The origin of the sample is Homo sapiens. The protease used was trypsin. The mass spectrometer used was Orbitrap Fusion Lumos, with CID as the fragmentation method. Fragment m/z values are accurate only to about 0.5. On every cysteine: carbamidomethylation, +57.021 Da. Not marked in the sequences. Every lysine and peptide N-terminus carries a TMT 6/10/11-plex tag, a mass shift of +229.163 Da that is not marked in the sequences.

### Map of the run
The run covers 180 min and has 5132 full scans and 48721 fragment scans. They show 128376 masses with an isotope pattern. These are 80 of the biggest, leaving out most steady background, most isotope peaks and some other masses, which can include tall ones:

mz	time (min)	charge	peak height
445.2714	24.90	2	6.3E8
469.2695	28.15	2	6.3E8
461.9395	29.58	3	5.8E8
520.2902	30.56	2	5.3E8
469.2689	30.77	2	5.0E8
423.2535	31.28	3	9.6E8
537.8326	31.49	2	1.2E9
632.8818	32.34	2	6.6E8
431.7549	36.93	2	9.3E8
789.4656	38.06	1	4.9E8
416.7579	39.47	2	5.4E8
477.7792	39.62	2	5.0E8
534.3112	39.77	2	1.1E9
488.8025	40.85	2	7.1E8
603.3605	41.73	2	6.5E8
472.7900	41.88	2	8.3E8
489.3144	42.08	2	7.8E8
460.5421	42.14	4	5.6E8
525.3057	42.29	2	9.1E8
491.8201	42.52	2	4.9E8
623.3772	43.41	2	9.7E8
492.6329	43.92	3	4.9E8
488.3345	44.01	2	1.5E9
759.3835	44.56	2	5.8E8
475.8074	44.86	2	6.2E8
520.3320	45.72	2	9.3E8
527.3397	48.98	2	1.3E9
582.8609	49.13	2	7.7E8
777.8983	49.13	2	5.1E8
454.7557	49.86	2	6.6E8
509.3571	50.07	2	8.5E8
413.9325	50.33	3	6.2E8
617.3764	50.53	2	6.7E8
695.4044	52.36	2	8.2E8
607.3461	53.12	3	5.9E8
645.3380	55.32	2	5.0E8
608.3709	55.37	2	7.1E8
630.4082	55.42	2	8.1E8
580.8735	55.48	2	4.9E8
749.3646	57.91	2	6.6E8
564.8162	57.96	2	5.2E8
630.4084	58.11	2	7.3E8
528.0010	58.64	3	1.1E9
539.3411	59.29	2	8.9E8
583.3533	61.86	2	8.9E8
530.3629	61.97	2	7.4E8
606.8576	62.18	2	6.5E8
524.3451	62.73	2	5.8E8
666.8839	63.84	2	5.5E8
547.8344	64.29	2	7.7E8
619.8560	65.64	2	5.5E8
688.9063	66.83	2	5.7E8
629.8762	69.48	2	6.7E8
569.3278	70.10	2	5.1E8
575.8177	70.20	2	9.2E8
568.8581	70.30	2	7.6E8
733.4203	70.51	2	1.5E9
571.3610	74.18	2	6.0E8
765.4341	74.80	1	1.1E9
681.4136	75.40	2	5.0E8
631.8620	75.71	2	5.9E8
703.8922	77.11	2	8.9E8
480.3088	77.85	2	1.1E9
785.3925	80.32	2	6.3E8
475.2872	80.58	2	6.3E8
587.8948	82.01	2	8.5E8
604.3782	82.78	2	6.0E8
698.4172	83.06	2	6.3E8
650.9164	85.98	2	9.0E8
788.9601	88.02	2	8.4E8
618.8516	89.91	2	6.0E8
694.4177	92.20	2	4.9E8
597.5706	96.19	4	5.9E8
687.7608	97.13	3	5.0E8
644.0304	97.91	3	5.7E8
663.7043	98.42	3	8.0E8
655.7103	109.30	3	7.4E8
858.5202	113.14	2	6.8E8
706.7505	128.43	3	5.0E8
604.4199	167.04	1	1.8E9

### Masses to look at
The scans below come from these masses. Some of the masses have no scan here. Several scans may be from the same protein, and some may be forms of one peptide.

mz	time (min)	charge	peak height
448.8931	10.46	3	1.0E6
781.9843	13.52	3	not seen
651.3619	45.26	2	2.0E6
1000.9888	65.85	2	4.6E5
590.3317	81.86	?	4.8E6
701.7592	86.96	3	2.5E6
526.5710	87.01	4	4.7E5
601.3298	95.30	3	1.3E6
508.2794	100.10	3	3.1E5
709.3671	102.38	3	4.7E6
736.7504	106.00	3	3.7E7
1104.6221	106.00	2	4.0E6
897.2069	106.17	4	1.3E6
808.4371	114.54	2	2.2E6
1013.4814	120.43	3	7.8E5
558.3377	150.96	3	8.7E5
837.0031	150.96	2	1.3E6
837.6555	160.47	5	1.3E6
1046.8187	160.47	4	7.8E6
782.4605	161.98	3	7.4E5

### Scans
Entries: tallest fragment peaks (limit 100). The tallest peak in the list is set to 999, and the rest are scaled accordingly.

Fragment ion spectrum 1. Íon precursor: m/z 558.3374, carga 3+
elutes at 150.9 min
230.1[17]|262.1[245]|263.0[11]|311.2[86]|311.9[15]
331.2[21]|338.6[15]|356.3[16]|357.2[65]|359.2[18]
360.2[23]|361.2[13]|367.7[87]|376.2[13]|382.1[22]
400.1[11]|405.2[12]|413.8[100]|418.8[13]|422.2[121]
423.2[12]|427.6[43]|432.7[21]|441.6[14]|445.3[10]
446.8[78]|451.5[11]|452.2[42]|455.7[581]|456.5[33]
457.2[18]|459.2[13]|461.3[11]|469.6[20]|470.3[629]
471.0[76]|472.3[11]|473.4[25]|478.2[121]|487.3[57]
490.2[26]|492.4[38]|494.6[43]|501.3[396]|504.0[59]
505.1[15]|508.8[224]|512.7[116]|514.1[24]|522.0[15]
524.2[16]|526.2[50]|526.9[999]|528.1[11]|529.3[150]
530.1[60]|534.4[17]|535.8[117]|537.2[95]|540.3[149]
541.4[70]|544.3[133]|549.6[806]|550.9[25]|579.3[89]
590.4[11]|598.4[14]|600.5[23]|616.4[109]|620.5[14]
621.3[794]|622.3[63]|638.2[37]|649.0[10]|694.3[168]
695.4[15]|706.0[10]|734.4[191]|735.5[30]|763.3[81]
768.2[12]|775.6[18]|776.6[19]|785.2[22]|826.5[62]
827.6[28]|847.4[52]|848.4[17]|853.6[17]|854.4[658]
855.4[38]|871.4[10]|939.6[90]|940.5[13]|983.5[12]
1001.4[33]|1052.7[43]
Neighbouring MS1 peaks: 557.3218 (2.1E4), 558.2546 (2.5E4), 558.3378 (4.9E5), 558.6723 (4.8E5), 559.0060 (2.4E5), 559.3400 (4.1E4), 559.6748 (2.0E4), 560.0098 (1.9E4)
Possible identities:
1. VSSLPLLLPYWR | 90%
From: Isoamyl acetate-hydrolyzing esterase 1 homolog (IAH1, Q2TAA2)
Peaks accounted for: 621.3 y4 | 311.2 y4(2+) | 734.4 y5 +L | 367.7 y5(2+) | 847.4 y6 +L | 529.3 y8(2+) +PL | 616.4 b4 | 826.5 b6 +PL | 413.8 b6(2+) | 939.6 b7 +L | 470.3 b7(2+) | 1052.7 b8 +L | 526.9 b8(2+) | 622.3 y4+i | 735.5 y5+i | 827.6 b6+i | 848.4 y6+i | 940.5 b7+i

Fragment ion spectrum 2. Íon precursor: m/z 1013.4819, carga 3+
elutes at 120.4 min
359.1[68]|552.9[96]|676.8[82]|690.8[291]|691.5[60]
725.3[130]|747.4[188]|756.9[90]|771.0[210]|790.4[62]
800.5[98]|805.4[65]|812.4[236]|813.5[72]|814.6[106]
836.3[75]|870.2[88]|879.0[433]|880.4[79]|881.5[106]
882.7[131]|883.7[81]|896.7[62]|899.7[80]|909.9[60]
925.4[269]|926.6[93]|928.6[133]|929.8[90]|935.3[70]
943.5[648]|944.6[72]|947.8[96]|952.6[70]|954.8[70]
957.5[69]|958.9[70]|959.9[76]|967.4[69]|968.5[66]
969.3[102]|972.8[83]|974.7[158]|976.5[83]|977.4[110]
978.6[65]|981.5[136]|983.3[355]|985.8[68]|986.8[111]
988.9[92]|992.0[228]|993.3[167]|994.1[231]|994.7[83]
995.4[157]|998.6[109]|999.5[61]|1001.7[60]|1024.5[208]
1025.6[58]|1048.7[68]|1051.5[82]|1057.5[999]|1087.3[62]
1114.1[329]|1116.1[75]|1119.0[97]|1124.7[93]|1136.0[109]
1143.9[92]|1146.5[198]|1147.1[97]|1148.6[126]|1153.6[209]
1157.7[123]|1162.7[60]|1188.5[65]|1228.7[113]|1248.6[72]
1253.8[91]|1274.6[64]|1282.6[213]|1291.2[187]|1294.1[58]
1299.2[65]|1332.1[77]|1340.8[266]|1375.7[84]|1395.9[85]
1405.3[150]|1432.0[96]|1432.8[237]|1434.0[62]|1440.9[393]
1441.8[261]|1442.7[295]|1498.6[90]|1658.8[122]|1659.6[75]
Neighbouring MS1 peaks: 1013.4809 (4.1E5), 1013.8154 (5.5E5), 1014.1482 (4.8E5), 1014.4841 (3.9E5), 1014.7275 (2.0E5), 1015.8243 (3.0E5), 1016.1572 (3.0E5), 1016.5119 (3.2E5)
Possible identities:
1. EVCEKFECSEEEVLSCLYNR | 99%
From: 5'-AMP-activated protein kinase catalytic subunit alpha-1 (PRKAA1, Q13131)
Peaks accounted for: 725.3 y5 | 812.4 y6 +S | 925.4 y7 +L | 1024.5 y8 +V | 1153.6 y9 +E | 1282.6 y10 +E | 1498.6 y12 +SE | 1658.8 y13 +C | 1146.5 y16(2+) +KFE | 1291.2 y18(2+) +CE | 1340.8 y19(2+) +V | 359.1 b1 +E | 747.4 b4 +VCE | 552.9 b5(2+) +K | 690.8 b7(2+) +FE | 771.0 b8(2+) +C | 814.6 b9(2+) +S | 879.0 b10(2+) +E | 943.5 b11(2+) +E | 1057.5 b13(2+) +EV | 1114.1 b14(2+) +L | 1157.7 b15(2+) +S | 1294.1 b17(2+) +CL | 1375.7 b18(2+) +Y | 1432.8 b19(2+) +N | 958.9 y15-18(2+) | 1048.7 b13-18(2+) | 1148.6 b15-18(2+) | 1228.7 b16-18(2+) | 813.5 y6+i | 926.6 y7+i | 1025.6 y8+i | 1659.6 y13+i

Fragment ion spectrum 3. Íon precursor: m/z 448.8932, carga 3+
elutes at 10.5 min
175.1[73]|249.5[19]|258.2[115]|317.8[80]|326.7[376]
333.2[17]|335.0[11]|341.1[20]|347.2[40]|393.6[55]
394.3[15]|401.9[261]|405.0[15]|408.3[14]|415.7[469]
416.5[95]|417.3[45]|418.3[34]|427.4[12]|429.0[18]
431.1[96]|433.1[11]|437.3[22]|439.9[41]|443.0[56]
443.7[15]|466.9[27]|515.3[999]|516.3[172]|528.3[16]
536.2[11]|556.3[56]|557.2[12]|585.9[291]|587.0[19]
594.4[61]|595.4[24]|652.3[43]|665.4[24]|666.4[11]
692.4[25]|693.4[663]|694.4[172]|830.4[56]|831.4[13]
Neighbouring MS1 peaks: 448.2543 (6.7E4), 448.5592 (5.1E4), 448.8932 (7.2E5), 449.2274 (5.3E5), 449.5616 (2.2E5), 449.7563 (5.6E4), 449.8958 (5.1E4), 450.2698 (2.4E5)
Possible identities:
1. YYHHPQDR | 99%
From: Heterogeneous nuclear ribonucleoprotein U-like protein 2 (HNRNPUL2, Q1KMD3)
Peaks accounted for: 175.1 y1 +R | 515.3 y4 +PQD | 258.2 y4(2+) | 652.3 y5 +H | 326.7 y5(2+) | 556.3 b2 +YY | 693.4 b3 +H | 347.2 b3(2+) | 830.4 b4 +H | 415.7 b4(2+) | 585.9 b7(2+) +PQD | 317.8 y5-18(2+) | 665.4 a3 | 443.0 parent-18(3+) | 516.3 y4+i | 557.2 b2+i | 694.4 b3+i | 831.4 b4+i

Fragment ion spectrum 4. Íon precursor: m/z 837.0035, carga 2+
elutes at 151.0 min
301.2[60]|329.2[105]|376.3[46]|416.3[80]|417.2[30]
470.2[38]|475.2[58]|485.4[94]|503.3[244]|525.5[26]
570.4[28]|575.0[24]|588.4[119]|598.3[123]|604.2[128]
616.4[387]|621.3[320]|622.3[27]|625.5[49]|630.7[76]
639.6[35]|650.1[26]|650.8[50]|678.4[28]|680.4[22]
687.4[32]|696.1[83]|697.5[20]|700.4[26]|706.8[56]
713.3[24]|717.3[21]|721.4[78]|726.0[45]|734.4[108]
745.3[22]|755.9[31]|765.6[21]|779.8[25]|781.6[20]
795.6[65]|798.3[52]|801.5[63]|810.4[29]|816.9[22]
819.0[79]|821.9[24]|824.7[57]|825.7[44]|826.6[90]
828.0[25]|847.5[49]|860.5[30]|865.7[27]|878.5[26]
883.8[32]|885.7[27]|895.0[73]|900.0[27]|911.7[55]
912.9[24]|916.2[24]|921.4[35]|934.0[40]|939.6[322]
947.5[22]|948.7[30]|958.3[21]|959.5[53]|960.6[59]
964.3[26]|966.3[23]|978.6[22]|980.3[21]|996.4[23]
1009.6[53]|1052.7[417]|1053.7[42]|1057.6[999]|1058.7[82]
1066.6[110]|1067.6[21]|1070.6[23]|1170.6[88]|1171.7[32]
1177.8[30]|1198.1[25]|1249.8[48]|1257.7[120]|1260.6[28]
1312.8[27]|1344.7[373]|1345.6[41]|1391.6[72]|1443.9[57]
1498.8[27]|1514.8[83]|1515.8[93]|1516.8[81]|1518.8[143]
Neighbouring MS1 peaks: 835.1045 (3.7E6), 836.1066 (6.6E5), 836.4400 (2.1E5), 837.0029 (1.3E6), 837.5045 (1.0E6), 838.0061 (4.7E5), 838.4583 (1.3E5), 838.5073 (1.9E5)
The same neutral mass as scan 1, at another charge and at about the same time. The peaks in common include that scan's b4, b6, b7, b8, y4, y5 and y6.
Possible identities:
1. VSSLPLLLPYWR | 99%
From: Isoamyl acetate-hydrolyzing esterase 1 homolog (IAH1, Q2TAA2)
Peaks accounted for: 621.3 y4 | 734.4 y5 +L | 847.5 y6 +L | 960.6 y7 +L | 1057.6 y8 +P | 1170.6 y9 +L | 1257.7 y10 +S | 1344.7 y11 +S | 329.2 b1 +V | 416.3 b2 +S | 503.3 b3 +S | 616.4 b4 +L | 713.3 b5 +P | 826.6 b6 +L | 939.6 b7 +L | 1052.7 b8 +L | 1312.8 b10 +PY | 1498.8 b11 +W | 604.2 y4-17 | 485.4 b3-18 | 598.3 b4-18 | 301.2 a1 | 588.4 a4 | 828.0 parent-18(2+) | 417.2 b2+i | 622.3 y4+i | 1053.7 b8+i | 1058.7 y8+i | 1171.7 y9+i | 1345.6 y11+i

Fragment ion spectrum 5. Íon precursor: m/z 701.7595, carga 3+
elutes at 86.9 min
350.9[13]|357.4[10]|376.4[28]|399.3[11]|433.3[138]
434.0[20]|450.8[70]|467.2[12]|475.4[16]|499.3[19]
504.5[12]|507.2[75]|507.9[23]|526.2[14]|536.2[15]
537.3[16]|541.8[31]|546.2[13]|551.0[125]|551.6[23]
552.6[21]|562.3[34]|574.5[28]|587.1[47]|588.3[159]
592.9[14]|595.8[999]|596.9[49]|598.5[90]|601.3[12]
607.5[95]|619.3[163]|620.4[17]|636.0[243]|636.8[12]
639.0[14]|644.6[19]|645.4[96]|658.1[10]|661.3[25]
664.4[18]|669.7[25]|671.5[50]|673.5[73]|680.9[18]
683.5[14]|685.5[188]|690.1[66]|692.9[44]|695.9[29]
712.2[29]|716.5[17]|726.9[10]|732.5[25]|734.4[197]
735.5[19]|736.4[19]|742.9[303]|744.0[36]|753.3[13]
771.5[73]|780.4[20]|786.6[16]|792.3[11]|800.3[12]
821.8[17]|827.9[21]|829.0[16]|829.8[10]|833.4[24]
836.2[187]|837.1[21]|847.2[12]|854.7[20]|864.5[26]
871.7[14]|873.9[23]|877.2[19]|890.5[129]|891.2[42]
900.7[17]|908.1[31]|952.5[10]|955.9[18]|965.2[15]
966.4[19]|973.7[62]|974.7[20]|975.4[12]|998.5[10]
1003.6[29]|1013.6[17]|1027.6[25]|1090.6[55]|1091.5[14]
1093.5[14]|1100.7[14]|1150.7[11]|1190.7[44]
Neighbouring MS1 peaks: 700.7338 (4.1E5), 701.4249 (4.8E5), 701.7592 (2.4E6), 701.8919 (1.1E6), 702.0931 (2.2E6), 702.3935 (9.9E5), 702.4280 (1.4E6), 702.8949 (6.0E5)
Possible identities:
1. KLAEISLGVDGEGK | 99%
From: Desmoglein-3 (DSG3, P32926)
Peaks accounted for: 376.4 y1 +K | 433.3 y2 +G | 562.3 y3 +E | 619.3 y4 +G | 734.4 y5 +D | 833.4 y6 +V | 890.5 y7 +G | 1003.6 y8 +L | 1090.6 y9 +S | 450.8 b4(2+) | 551.0 b6(2+) +IS | 607.5 b7(2+) +L | 636.0 b8(2+) +G | 685.5 b9(2+) +V | 742.9 b10(2+) +D | 836.2 b12(2+) +GE | 864.5 b13(2+) +G | 598.5 b7-18(2+) | 620.4 y4+i | 735.5 y5+i | 1091.5 y9+i

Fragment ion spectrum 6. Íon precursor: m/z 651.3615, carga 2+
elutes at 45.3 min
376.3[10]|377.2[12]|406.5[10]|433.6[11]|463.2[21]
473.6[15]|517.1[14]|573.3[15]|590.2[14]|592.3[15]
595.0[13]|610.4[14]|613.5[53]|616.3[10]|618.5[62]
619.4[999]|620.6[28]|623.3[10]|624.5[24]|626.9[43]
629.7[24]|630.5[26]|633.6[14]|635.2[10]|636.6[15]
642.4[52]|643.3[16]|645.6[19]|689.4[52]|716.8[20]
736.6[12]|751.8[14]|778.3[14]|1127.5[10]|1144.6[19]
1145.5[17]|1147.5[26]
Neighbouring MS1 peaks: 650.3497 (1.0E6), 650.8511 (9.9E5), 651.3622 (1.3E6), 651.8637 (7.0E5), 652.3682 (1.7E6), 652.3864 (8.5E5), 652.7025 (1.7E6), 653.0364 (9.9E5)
Possible identities:
1. M(ox)FVSESK | 85%
From: Protein XRP2 (RP2, O75695)
Peaks accounted for: 642.4 parent-18(2+)

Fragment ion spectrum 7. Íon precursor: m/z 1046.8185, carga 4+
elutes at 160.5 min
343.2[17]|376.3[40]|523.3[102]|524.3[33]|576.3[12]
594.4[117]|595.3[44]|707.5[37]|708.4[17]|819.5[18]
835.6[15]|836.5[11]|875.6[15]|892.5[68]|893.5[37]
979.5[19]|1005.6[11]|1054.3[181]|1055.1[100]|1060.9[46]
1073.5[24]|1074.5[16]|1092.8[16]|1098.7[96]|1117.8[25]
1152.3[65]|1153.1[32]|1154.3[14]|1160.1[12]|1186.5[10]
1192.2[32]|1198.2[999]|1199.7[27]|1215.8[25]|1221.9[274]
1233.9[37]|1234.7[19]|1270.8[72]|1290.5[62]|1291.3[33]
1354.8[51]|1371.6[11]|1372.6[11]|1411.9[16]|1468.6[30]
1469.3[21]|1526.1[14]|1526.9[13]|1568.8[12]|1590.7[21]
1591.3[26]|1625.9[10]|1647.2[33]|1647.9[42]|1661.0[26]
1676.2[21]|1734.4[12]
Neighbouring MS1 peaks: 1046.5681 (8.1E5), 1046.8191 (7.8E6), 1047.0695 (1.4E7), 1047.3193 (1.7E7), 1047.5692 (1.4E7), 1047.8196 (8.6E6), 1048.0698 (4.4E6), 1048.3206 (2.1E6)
Possible identities:
1. IPYSEPMPLSFEEKPVYIQDLDEIGQLAFK | 99%
From: Activating signal cointegrator 1 complex subunit 3 (ASCC3, Q8N3C0)
Peaks accounted for: 376.3 y1 +K | 523.3 y2 +F | 594.4 y3 +A | 707.5 y4 +L | 835.6 y5 +Q | 892.5 y6 +G | 1005.6 y7 +I | 1054.3 b14(2+) | 1152.3 b16(2+) +PV | 1233.9 b17(2+) +Y | 1290.5 b18(2+) +I | 524.3 y2+i | 595.3 y3+i | 708.4 y4+i | 893.5 y6+i

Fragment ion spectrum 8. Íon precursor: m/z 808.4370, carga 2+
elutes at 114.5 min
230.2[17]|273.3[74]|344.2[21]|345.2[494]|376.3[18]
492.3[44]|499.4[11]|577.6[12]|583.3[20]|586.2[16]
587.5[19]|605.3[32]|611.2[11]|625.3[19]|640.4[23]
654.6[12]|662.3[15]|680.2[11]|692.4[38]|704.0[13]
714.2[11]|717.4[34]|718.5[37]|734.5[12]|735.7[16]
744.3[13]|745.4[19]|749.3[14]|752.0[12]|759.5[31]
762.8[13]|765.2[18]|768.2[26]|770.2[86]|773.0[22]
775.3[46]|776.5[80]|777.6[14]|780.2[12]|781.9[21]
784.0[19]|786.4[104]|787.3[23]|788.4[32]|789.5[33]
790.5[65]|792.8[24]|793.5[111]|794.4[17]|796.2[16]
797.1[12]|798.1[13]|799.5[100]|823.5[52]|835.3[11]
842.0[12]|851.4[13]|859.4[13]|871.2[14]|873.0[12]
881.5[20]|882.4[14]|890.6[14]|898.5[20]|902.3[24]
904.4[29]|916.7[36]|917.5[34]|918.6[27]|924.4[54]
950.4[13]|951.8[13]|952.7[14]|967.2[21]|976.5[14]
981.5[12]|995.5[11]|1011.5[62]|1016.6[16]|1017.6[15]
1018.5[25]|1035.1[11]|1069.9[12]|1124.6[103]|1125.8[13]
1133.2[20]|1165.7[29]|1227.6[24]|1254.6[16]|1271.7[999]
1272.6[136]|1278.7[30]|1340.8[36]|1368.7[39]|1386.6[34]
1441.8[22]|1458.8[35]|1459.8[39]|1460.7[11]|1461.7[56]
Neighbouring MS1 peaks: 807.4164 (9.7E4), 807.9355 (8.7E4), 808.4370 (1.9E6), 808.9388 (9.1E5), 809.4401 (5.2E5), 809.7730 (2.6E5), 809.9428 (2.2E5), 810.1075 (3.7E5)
Possible identities:
1. N(deam)FLSTPQFLYR | 98%
From: Derlin-1 (DERL1, Q9BUN8)
Peaks accounted for: 823.5 y6 | 924.4 y7 +T | 1011.5 y8 +S | 1124.6 y9 +L | 1271.7 y10 +F | 345.2 b1 +N(deam) | 492.3 b2 +F | 605.3 b3 +L | 692.4 b4 +S | 793.5 b5 +T | 1018.5 b7 +PQ | 1165.7 b8 +F | 1278.7 b9 +L | 1441.8 b10 +Y | 776.5 b5-17 | 799.5 parent-18(2+) | 777.6 b5-17+i | 794.4 b5+i | 1125.8 y9+i | 1272.6 y10+i

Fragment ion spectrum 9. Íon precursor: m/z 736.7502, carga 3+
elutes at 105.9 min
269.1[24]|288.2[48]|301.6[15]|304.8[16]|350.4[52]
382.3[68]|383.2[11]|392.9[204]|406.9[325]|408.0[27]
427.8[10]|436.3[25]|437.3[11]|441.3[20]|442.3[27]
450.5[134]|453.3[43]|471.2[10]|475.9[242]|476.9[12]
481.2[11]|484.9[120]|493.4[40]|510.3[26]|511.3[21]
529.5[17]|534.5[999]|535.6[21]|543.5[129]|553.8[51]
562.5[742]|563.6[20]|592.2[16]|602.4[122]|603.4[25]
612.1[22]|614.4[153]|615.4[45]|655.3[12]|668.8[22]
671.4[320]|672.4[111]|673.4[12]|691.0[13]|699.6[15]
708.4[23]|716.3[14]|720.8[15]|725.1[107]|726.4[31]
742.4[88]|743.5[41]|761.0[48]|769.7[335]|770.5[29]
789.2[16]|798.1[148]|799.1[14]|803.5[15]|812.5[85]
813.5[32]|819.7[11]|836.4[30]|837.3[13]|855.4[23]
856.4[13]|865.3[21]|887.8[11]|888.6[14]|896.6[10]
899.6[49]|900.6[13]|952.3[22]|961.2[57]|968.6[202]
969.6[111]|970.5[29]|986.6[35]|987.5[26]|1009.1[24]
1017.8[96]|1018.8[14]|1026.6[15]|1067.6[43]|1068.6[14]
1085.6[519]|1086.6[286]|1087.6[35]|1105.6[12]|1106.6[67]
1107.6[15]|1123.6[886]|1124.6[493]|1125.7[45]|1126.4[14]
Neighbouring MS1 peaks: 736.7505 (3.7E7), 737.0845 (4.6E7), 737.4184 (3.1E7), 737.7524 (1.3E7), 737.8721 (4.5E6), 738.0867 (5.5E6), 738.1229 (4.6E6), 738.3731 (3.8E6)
Possible identities:
1. VICPISSVPGNLAGPTQLR | 99%
From: Desmoglein-3 (DSG3, P32926)
Peaks accounted for: 288.2 y2 +LR | 614.4 y5 +PTQ | 671.4 y6 +G | 742.4 y7 +A | 855.4 y8 +L | 1123.6 y11 +PGN | 562.5 y11(2+) | 442.3 b2 +VI | 602.4 b3 +C | 812.5 b5 +PI | 406.9 b5(2+) | 899.6 b6 +S | 450.5 b6(2+) | 986.6 b7 +S | 1085.6 b8 +V | 543.5 b8(2+) | 769.7 b13(2+) | 798.1 b14(2+) +G | 961.2 b17(2+) +PTQ | 1017.8 b18(2+) +L | 1106.6 y11-17 | 968.6 b7-18 | 1067.6 b8-18 | 725.1 b12-18(2+) | 603.4 b3+i | 615.4 y5+i | 672.4 y6+i | 743.5 y7+i | 813.5 b5+i | 856.4 y8+i | 900.6 b6+i | 987.5 b7+i | 1068.6 b8-18+i | 1086.6 b8+i | 1107.6 y11-17+i | 1124.6 y11+i

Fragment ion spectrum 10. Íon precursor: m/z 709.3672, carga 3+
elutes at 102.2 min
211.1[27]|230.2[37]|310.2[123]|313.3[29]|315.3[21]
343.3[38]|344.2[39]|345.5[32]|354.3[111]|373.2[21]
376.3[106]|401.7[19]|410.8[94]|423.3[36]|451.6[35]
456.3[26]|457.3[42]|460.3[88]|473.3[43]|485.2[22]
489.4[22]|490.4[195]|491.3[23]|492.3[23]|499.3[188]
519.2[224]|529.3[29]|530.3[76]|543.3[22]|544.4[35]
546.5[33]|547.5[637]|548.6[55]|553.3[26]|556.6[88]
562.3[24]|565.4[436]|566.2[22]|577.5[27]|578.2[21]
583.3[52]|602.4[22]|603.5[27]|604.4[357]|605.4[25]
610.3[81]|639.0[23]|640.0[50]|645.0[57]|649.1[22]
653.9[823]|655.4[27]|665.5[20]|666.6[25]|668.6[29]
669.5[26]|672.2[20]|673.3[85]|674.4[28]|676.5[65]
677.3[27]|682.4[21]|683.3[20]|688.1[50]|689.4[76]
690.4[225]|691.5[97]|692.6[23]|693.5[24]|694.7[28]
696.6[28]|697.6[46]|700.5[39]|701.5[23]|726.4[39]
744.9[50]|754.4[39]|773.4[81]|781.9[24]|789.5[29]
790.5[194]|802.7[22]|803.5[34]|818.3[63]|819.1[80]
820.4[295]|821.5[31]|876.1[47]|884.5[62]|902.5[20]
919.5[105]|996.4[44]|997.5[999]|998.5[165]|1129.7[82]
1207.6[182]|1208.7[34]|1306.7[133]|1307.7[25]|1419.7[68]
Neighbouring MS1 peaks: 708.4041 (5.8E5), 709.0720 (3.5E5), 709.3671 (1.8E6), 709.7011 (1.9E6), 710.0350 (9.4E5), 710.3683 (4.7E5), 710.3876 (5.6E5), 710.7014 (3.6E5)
Possible identities: no confident match

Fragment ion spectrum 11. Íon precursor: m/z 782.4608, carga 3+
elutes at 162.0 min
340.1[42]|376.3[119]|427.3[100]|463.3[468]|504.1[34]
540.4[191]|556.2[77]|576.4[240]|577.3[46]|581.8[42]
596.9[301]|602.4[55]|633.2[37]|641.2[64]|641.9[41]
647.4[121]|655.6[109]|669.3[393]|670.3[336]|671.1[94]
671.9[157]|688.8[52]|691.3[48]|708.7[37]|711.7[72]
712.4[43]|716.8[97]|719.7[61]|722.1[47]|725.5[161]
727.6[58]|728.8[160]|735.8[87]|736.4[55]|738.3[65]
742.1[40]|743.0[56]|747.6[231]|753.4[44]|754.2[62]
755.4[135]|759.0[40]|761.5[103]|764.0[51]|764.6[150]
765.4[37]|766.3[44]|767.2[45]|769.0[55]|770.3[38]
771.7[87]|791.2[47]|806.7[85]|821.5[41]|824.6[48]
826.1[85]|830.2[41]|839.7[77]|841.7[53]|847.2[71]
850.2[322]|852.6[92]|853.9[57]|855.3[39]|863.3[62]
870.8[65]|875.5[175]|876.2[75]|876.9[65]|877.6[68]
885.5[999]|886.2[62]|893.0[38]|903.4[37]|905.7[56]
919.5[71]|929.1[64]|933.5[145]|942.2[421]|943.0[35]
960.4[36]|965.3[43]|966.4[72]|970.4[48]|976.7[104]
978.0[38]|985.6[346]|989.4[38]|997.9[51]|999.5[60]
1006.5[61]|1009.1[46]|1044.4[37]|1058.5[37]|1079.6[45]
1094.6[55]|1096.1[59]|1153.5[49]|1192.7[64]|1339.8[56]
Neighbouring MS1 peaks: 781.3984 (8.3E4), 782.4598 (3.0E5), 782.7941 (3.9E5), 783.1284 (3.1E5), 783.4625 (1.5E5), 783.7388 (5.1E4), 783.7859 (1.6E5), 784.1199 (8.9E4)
Possible identities:
1. LDGPILQILFMNNAISK | 90%
From: Zinc finger CCHC domain-containing protein 8 (ZCCHC8, Q6NZY4)
Peaks accounted for: 376.3 y1 +K | 463.3 y2 +S | 576.4 y3 +I | 647.4 y4 +A | 761.5 y5 +N | 875.5 y6 +N | 1006.5 y7 +M | 1153.5 y8 +F | 725.5 b5 | 1079.6 b8 +LQI | 540.4 b8(2+) | 1192.7 b9 +L | 596.9 b9(2+) | 1339.8 b10 +F | 735.8 b11(2+) +M | 850.2 b13(2+) +NN | 885.5 b14(2+) +A | 942.2 b15(2+) +I | 985.6 b16(2+) +S | 976.7 b16-18(2+)

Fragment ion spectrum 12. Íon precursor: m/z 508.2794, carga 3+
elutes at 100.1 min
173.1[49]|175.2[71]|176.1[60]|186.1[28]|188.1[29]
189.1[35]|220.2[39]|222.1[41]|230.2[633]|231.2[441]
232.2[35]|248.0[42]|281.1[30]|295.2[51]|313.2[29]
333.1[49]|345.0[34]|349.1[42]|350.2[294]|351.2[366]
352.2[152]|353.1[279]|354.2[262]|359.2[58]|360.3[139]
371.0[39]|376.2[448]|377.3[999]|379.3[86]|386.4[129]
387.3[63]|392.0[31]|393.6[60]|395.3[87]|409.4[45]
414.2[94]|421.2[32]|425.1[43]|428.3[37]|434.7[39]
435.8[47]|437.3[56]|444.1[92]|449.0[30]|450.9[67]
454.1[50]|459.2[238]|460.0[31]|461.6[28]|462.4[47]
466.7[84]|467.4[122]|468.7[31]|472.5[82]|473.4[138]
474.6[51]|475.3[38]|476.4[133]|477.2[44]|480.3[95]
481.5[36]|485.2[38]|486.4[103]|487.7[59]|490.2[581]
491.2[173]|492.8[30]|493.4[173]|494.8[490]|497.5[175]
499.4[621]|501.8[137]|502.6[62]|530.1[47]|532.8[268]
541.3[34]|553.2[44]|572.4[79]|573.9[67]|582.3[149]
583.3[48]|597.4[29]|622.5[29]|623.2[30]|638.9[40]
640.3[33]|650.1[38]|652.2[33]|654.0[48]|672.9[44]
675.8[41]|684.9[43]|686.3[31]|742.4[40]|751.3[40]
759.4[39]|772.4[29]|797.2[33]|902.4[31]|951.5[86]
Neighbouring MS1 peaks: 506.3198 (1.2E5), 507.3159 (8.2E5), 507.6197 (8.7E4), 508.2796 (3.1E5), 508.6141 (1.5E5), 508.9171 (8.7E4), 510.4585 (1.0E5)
Possible identities:
1. FCDVSLLVQGR | 99%
From: Zinc finger and BTB domain-containing protein 9 (ZBTB9, Q96C00)
Peaks accounted for: 175.2 y1 +R | 360.3 y3 +QG | 459.2 y4 +V | 230.2 y4(2+) | 572.4 y5 +L | 377.3 b1 +F | 376.2 b4(2+) +CDV | 951.5 b6 +SL | 476.4 b6(2+) | 532.8 b7(2+) +L | 582.3 b8(2+) +V | 467.4 b6-18(2+) | 460.0 y4+i

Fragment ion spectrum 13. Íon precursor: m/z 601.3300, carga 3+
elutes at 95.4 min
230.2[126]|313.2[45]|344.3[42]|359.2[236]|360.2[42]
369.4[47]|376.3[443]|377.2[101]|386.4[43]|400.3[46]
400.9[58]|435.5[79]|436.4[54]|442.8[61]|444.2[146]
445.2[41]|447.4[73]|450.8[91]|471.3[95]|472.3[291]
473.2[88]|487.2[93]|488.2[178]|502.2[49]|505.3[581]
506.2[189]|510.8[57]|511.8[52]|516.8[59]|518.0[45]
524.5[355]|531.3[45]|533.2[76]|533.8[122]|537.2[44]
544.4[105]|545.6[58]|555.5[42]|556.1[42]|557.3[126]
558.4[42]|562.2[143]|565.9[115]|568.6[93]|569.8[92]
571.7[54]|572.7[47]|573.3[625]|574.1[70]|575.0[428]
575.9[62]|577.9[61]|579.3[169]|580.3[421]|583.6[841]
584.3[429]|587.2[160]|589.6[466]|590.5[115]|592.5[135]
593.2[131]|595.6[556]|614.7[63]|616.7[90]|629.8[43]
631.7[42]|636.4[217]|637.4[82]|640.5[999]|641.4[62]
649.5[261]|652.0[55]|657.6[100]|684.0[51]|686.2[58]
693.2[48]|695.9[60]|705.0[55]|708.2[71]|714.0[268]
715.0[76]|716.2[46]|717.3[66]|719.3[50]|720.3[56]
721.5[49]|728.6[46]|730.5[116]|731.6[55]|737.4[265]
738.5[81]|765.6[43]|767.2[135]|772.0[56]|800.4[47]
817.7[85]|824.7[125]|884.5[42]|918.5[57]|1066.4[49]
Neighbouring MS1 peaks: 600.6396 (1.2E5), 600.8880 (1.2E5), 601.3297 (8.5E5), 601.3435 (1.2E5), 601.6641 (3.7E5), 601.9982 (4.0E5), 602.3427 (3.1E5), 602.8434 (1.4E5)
Possible identities:
1. SNSLVSTFTMEK | 99%
From: Pleckstrin homology domain-containing family A member 1 (PLEKHA1, Q9HB21)
Peaks accounted for: 376.3 y1 +K | 505.3 y2 +E | 636.4 y3 +M | 737.4 y4 +T | 884.5 y5 +F | 730.5 b5 | 918.5 b7 +ST | 583.6 b9(2+) +FT | 649.5 b10(2+) +M | 714.0 b11(2+) +E | 359.2 y1-17 | 487.2 y2-18 | 488.2 y2-17 | 450.8 b7-18(2+) | 524.5 b8-18(2+) | 575.0 b9-18(2+) | 640.5 b10-18(2+) | 595.6 parent-18(3+) | 360.2 y1-17+i | 377.2 y1+i | 506.2 y2+i | 637.4 y3+i | 731.6 b5+i | 738.5 y4+i

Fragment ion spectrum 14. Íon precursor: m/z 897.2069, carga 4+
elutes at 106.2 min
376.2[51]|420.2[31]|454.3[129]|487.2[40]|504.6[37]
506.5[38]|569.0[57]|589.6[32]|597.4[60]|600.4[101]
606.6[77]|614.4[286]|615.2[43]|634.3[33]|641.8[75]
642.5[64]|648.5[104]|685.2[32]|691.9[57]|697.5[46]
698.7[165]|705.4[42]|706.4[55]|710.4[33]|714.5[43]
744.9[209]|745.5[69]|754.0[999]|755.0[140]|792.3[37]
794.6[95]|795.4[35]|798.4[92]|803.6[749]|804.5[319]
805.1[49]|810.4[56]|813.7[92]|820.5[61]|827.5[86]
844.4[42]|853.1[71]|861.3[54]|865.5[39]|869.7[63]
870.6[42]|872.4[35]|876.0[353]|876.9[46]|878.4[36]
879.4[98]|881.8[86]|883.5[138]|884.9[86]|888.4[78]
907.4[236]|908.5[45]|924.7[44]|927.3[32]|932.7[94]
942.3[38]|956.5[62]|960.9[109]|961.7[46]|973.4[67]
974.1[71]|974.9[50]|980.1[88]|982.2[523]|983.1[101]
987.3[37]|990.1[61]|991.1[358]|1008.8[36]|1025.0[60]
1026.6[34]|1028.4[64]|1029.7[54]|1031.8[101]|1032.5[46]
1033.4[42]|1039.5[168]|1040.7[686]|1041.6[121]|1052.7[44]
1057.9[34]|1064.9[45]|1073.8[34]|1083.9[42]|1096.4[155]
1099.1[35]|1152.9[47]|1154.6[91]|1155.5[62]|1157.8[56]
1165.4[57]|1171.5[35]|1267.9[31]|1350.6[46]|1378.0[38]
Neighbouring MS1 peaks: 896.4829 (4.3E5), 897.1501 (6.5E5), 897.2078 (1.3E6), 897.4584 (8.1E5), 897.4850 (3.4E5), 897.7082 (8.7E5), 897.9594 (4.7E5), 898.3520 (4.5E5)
Possible identities:
1. AELAPVNTEGALLDNGSVVPNCDISN(deam)GGSQK | 90%
From: Zinc finger CCHC domain-containing protein 8 (ZCCHC8, Q6NZY4)
Peaks accounted for: 376.2 y1 +K | 648.5 y4 +GSQ | 820.5 y6 +N(deam)G | 907.4 y7 +S | 454.3 y7(2+) | 754.0 y12(2+) | 803.6 y13(2+) +V | 982.2 y17(2+) | 1039.5 y18(2+) +D | 1096.4 y19(2+) +L | 614.4 b4 | 810.4 b6 +PV | 924.7 b7 +N | 1154.6 b9 +TE | 991.1 b18(2+) | 1040.7 b19(2+) +V | 932.7 b17-18(2+) | 1031.8 b19-18(2+) | 615.2 b4+i | 908.5 y7+i | 1155.5 b9+i

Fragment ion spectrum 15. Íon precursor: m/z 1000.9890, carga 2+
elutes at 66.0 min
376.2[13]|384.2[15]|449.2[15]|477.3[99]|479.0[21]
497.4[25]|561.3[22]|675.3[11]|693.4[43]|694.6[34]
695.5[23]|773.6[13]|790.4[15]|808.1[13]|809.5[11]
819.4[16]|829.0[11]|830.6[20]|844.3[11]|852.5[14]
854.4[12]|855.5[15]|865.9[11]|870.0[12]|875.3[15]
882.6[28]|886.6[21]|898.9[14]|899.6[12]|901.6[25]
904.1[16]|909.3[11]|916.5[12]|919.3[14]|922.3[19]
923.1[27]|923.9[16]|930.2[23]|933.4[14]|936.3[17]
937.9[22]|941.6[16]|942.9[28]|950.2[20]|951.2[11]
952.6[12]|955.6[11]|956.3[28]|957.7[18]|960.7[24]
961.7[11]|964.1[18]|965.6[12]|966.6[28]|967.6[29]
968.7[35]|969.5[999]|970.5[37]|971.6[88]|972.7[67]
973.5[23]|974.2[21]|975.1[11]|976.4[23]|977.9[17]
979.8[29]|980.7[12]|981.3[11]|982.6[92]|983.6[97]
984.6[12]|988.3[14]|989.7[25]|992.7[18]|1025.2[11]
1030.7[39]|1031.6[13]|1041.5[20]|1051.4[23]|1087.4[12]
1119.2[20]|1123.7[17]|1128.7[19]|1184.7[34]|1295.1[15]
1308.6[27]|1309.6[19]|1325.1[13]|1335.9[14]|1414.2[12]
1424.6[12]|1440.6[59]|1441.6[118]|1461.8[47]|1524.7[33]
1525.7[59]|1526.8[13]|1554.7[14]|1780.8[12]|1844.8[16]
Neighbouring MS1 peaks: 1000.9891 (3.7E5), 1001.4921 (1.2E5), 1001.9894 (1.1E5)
Possible identities:
1. AM(ox)LPCPDYDTDTK | 90%
From: Activating signal cointegrator 1 complex subunit 3 (ASCC3, Q8N3C0)
Peaks accounted for: 477.3 y2 +TK | 693.4 y4 +TD | 971.6 y6 +YD | 1440.6 y10 | 561.3 b3 +AM(ox)L | 1030.7 b7 | 1308.6 b9 +YD | 1524.7 b11 +TD | 972.7 y6+i | 1031.6 b7+i | 1309.6 b9+i

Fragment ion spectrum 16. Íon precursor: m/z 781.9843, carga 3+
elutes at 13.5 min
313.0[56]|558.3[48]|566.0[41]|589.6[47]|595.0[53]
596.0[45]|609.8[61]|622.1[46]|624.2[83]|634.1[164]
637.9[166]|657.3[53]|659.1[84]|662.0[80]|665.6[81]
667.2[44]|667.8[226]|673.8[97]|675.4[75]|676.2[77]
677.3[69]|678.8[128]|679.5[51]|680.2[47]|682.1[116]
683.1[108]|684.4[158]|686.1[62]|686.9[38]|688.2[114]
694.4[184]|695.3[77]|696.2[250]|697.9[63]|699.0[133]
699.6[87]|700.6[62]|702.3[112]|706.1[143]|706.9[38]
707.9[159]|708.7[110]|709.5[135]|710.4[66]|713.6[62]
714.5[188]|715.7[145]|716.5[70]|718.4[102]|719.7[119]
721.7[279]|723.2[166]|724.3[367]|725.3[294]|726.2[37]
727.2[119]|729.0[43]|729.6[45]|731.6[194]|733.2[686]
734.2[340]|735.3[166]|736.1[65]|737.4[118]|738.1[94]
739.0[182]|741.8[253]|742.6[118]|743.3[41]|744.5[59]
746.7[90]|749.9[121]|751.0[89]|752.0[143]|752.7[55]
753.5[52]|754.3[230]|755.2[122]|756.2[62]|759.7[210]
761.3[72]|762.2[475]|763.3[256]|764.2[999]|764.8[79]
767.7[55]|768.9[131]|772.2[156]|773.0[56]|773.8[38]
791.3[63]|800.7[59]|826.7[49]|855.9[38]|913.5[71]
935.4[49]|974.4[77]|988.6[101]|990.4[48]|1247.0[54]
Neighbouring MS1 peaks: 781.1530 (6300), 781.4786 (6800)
Possible identities: unidentified

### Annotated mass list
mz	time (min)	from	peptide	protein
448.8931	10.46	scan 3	YYHHPQDR	HNRNPUL2
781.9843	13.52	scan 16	not assigned	-
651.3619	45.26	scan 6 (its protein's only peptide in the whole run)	M(ox)FVSESK	RP2 (rests on one peptide)
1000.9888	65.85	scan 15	AM(ox)LPCPDYDTDTK	ASCC3
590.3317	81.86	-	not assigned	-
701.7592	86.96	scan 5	KLAEISLGVDGEGK	DSG3
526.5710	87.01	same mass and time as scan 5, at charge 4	KLAEISLGVDGEGK	DSG3
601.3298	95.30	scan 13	SNSLVSTFTMEK	PLEKHA1
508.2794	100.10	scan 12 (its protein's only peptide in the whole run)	FCDVSLLVQGR	ZBTB9 (rests on one peptide)
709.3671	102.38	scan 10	not assigned	-
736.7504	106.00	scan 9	VICPISSVPGNLAGPTQLR	DSG3
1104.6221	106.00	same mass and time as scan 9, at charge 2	VICPISSVPGNLAGPTQLR	DSG3
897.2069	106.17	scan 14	AELAPVNTEGALLDNGSVVPNCDISN(deam)GGSQK	ZCCHC8
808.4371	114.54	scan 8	N(deam)FLSTPQFLYR	DERL1
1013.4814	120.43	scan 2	EVCEKFECSEEEVLSCLYNR	PRKAA1
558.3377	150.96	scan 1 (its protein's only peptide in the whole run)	VSSLPLLLPYWR	IAH1 (rests on one peptide)
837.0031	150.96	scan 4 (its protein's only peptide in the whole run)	VSSLPLLLPYWR	IAH1 (rests on one peptide)
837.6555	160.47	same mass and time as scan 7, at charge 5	IPYSEPMPLSFEEKPVYIQDLDEIGQLAFK	ASCC3
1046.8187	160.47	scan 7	IPYSEPMPLSFEEKPVYIQDLDEIGQLAFK	ASCC3
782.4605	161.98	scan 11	LDGPILQILFMNNAISK	ZCCHC8

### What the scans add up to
- Scans 5 and 9: 2 peptides of Desmoglein-3 (DSG3, P32926). These scans cover residues 855-868 and 965-983 of its 999 residues.
- Scans 7 and 15: 2 peptides of Activating signal cointegrator 1 complex subunit 3 (ASCC3, Q8N3C0). These scans cover residues 443-472 and 1902-1914 of its 2202 residues.
- Scans 11 and 14: 2 peptides of Zinc finger CCHC domain-containing protein 8 (ZCCHC8, Q6NZY4). These scans cover residues 90-106 and 612-642 of its 707 residues.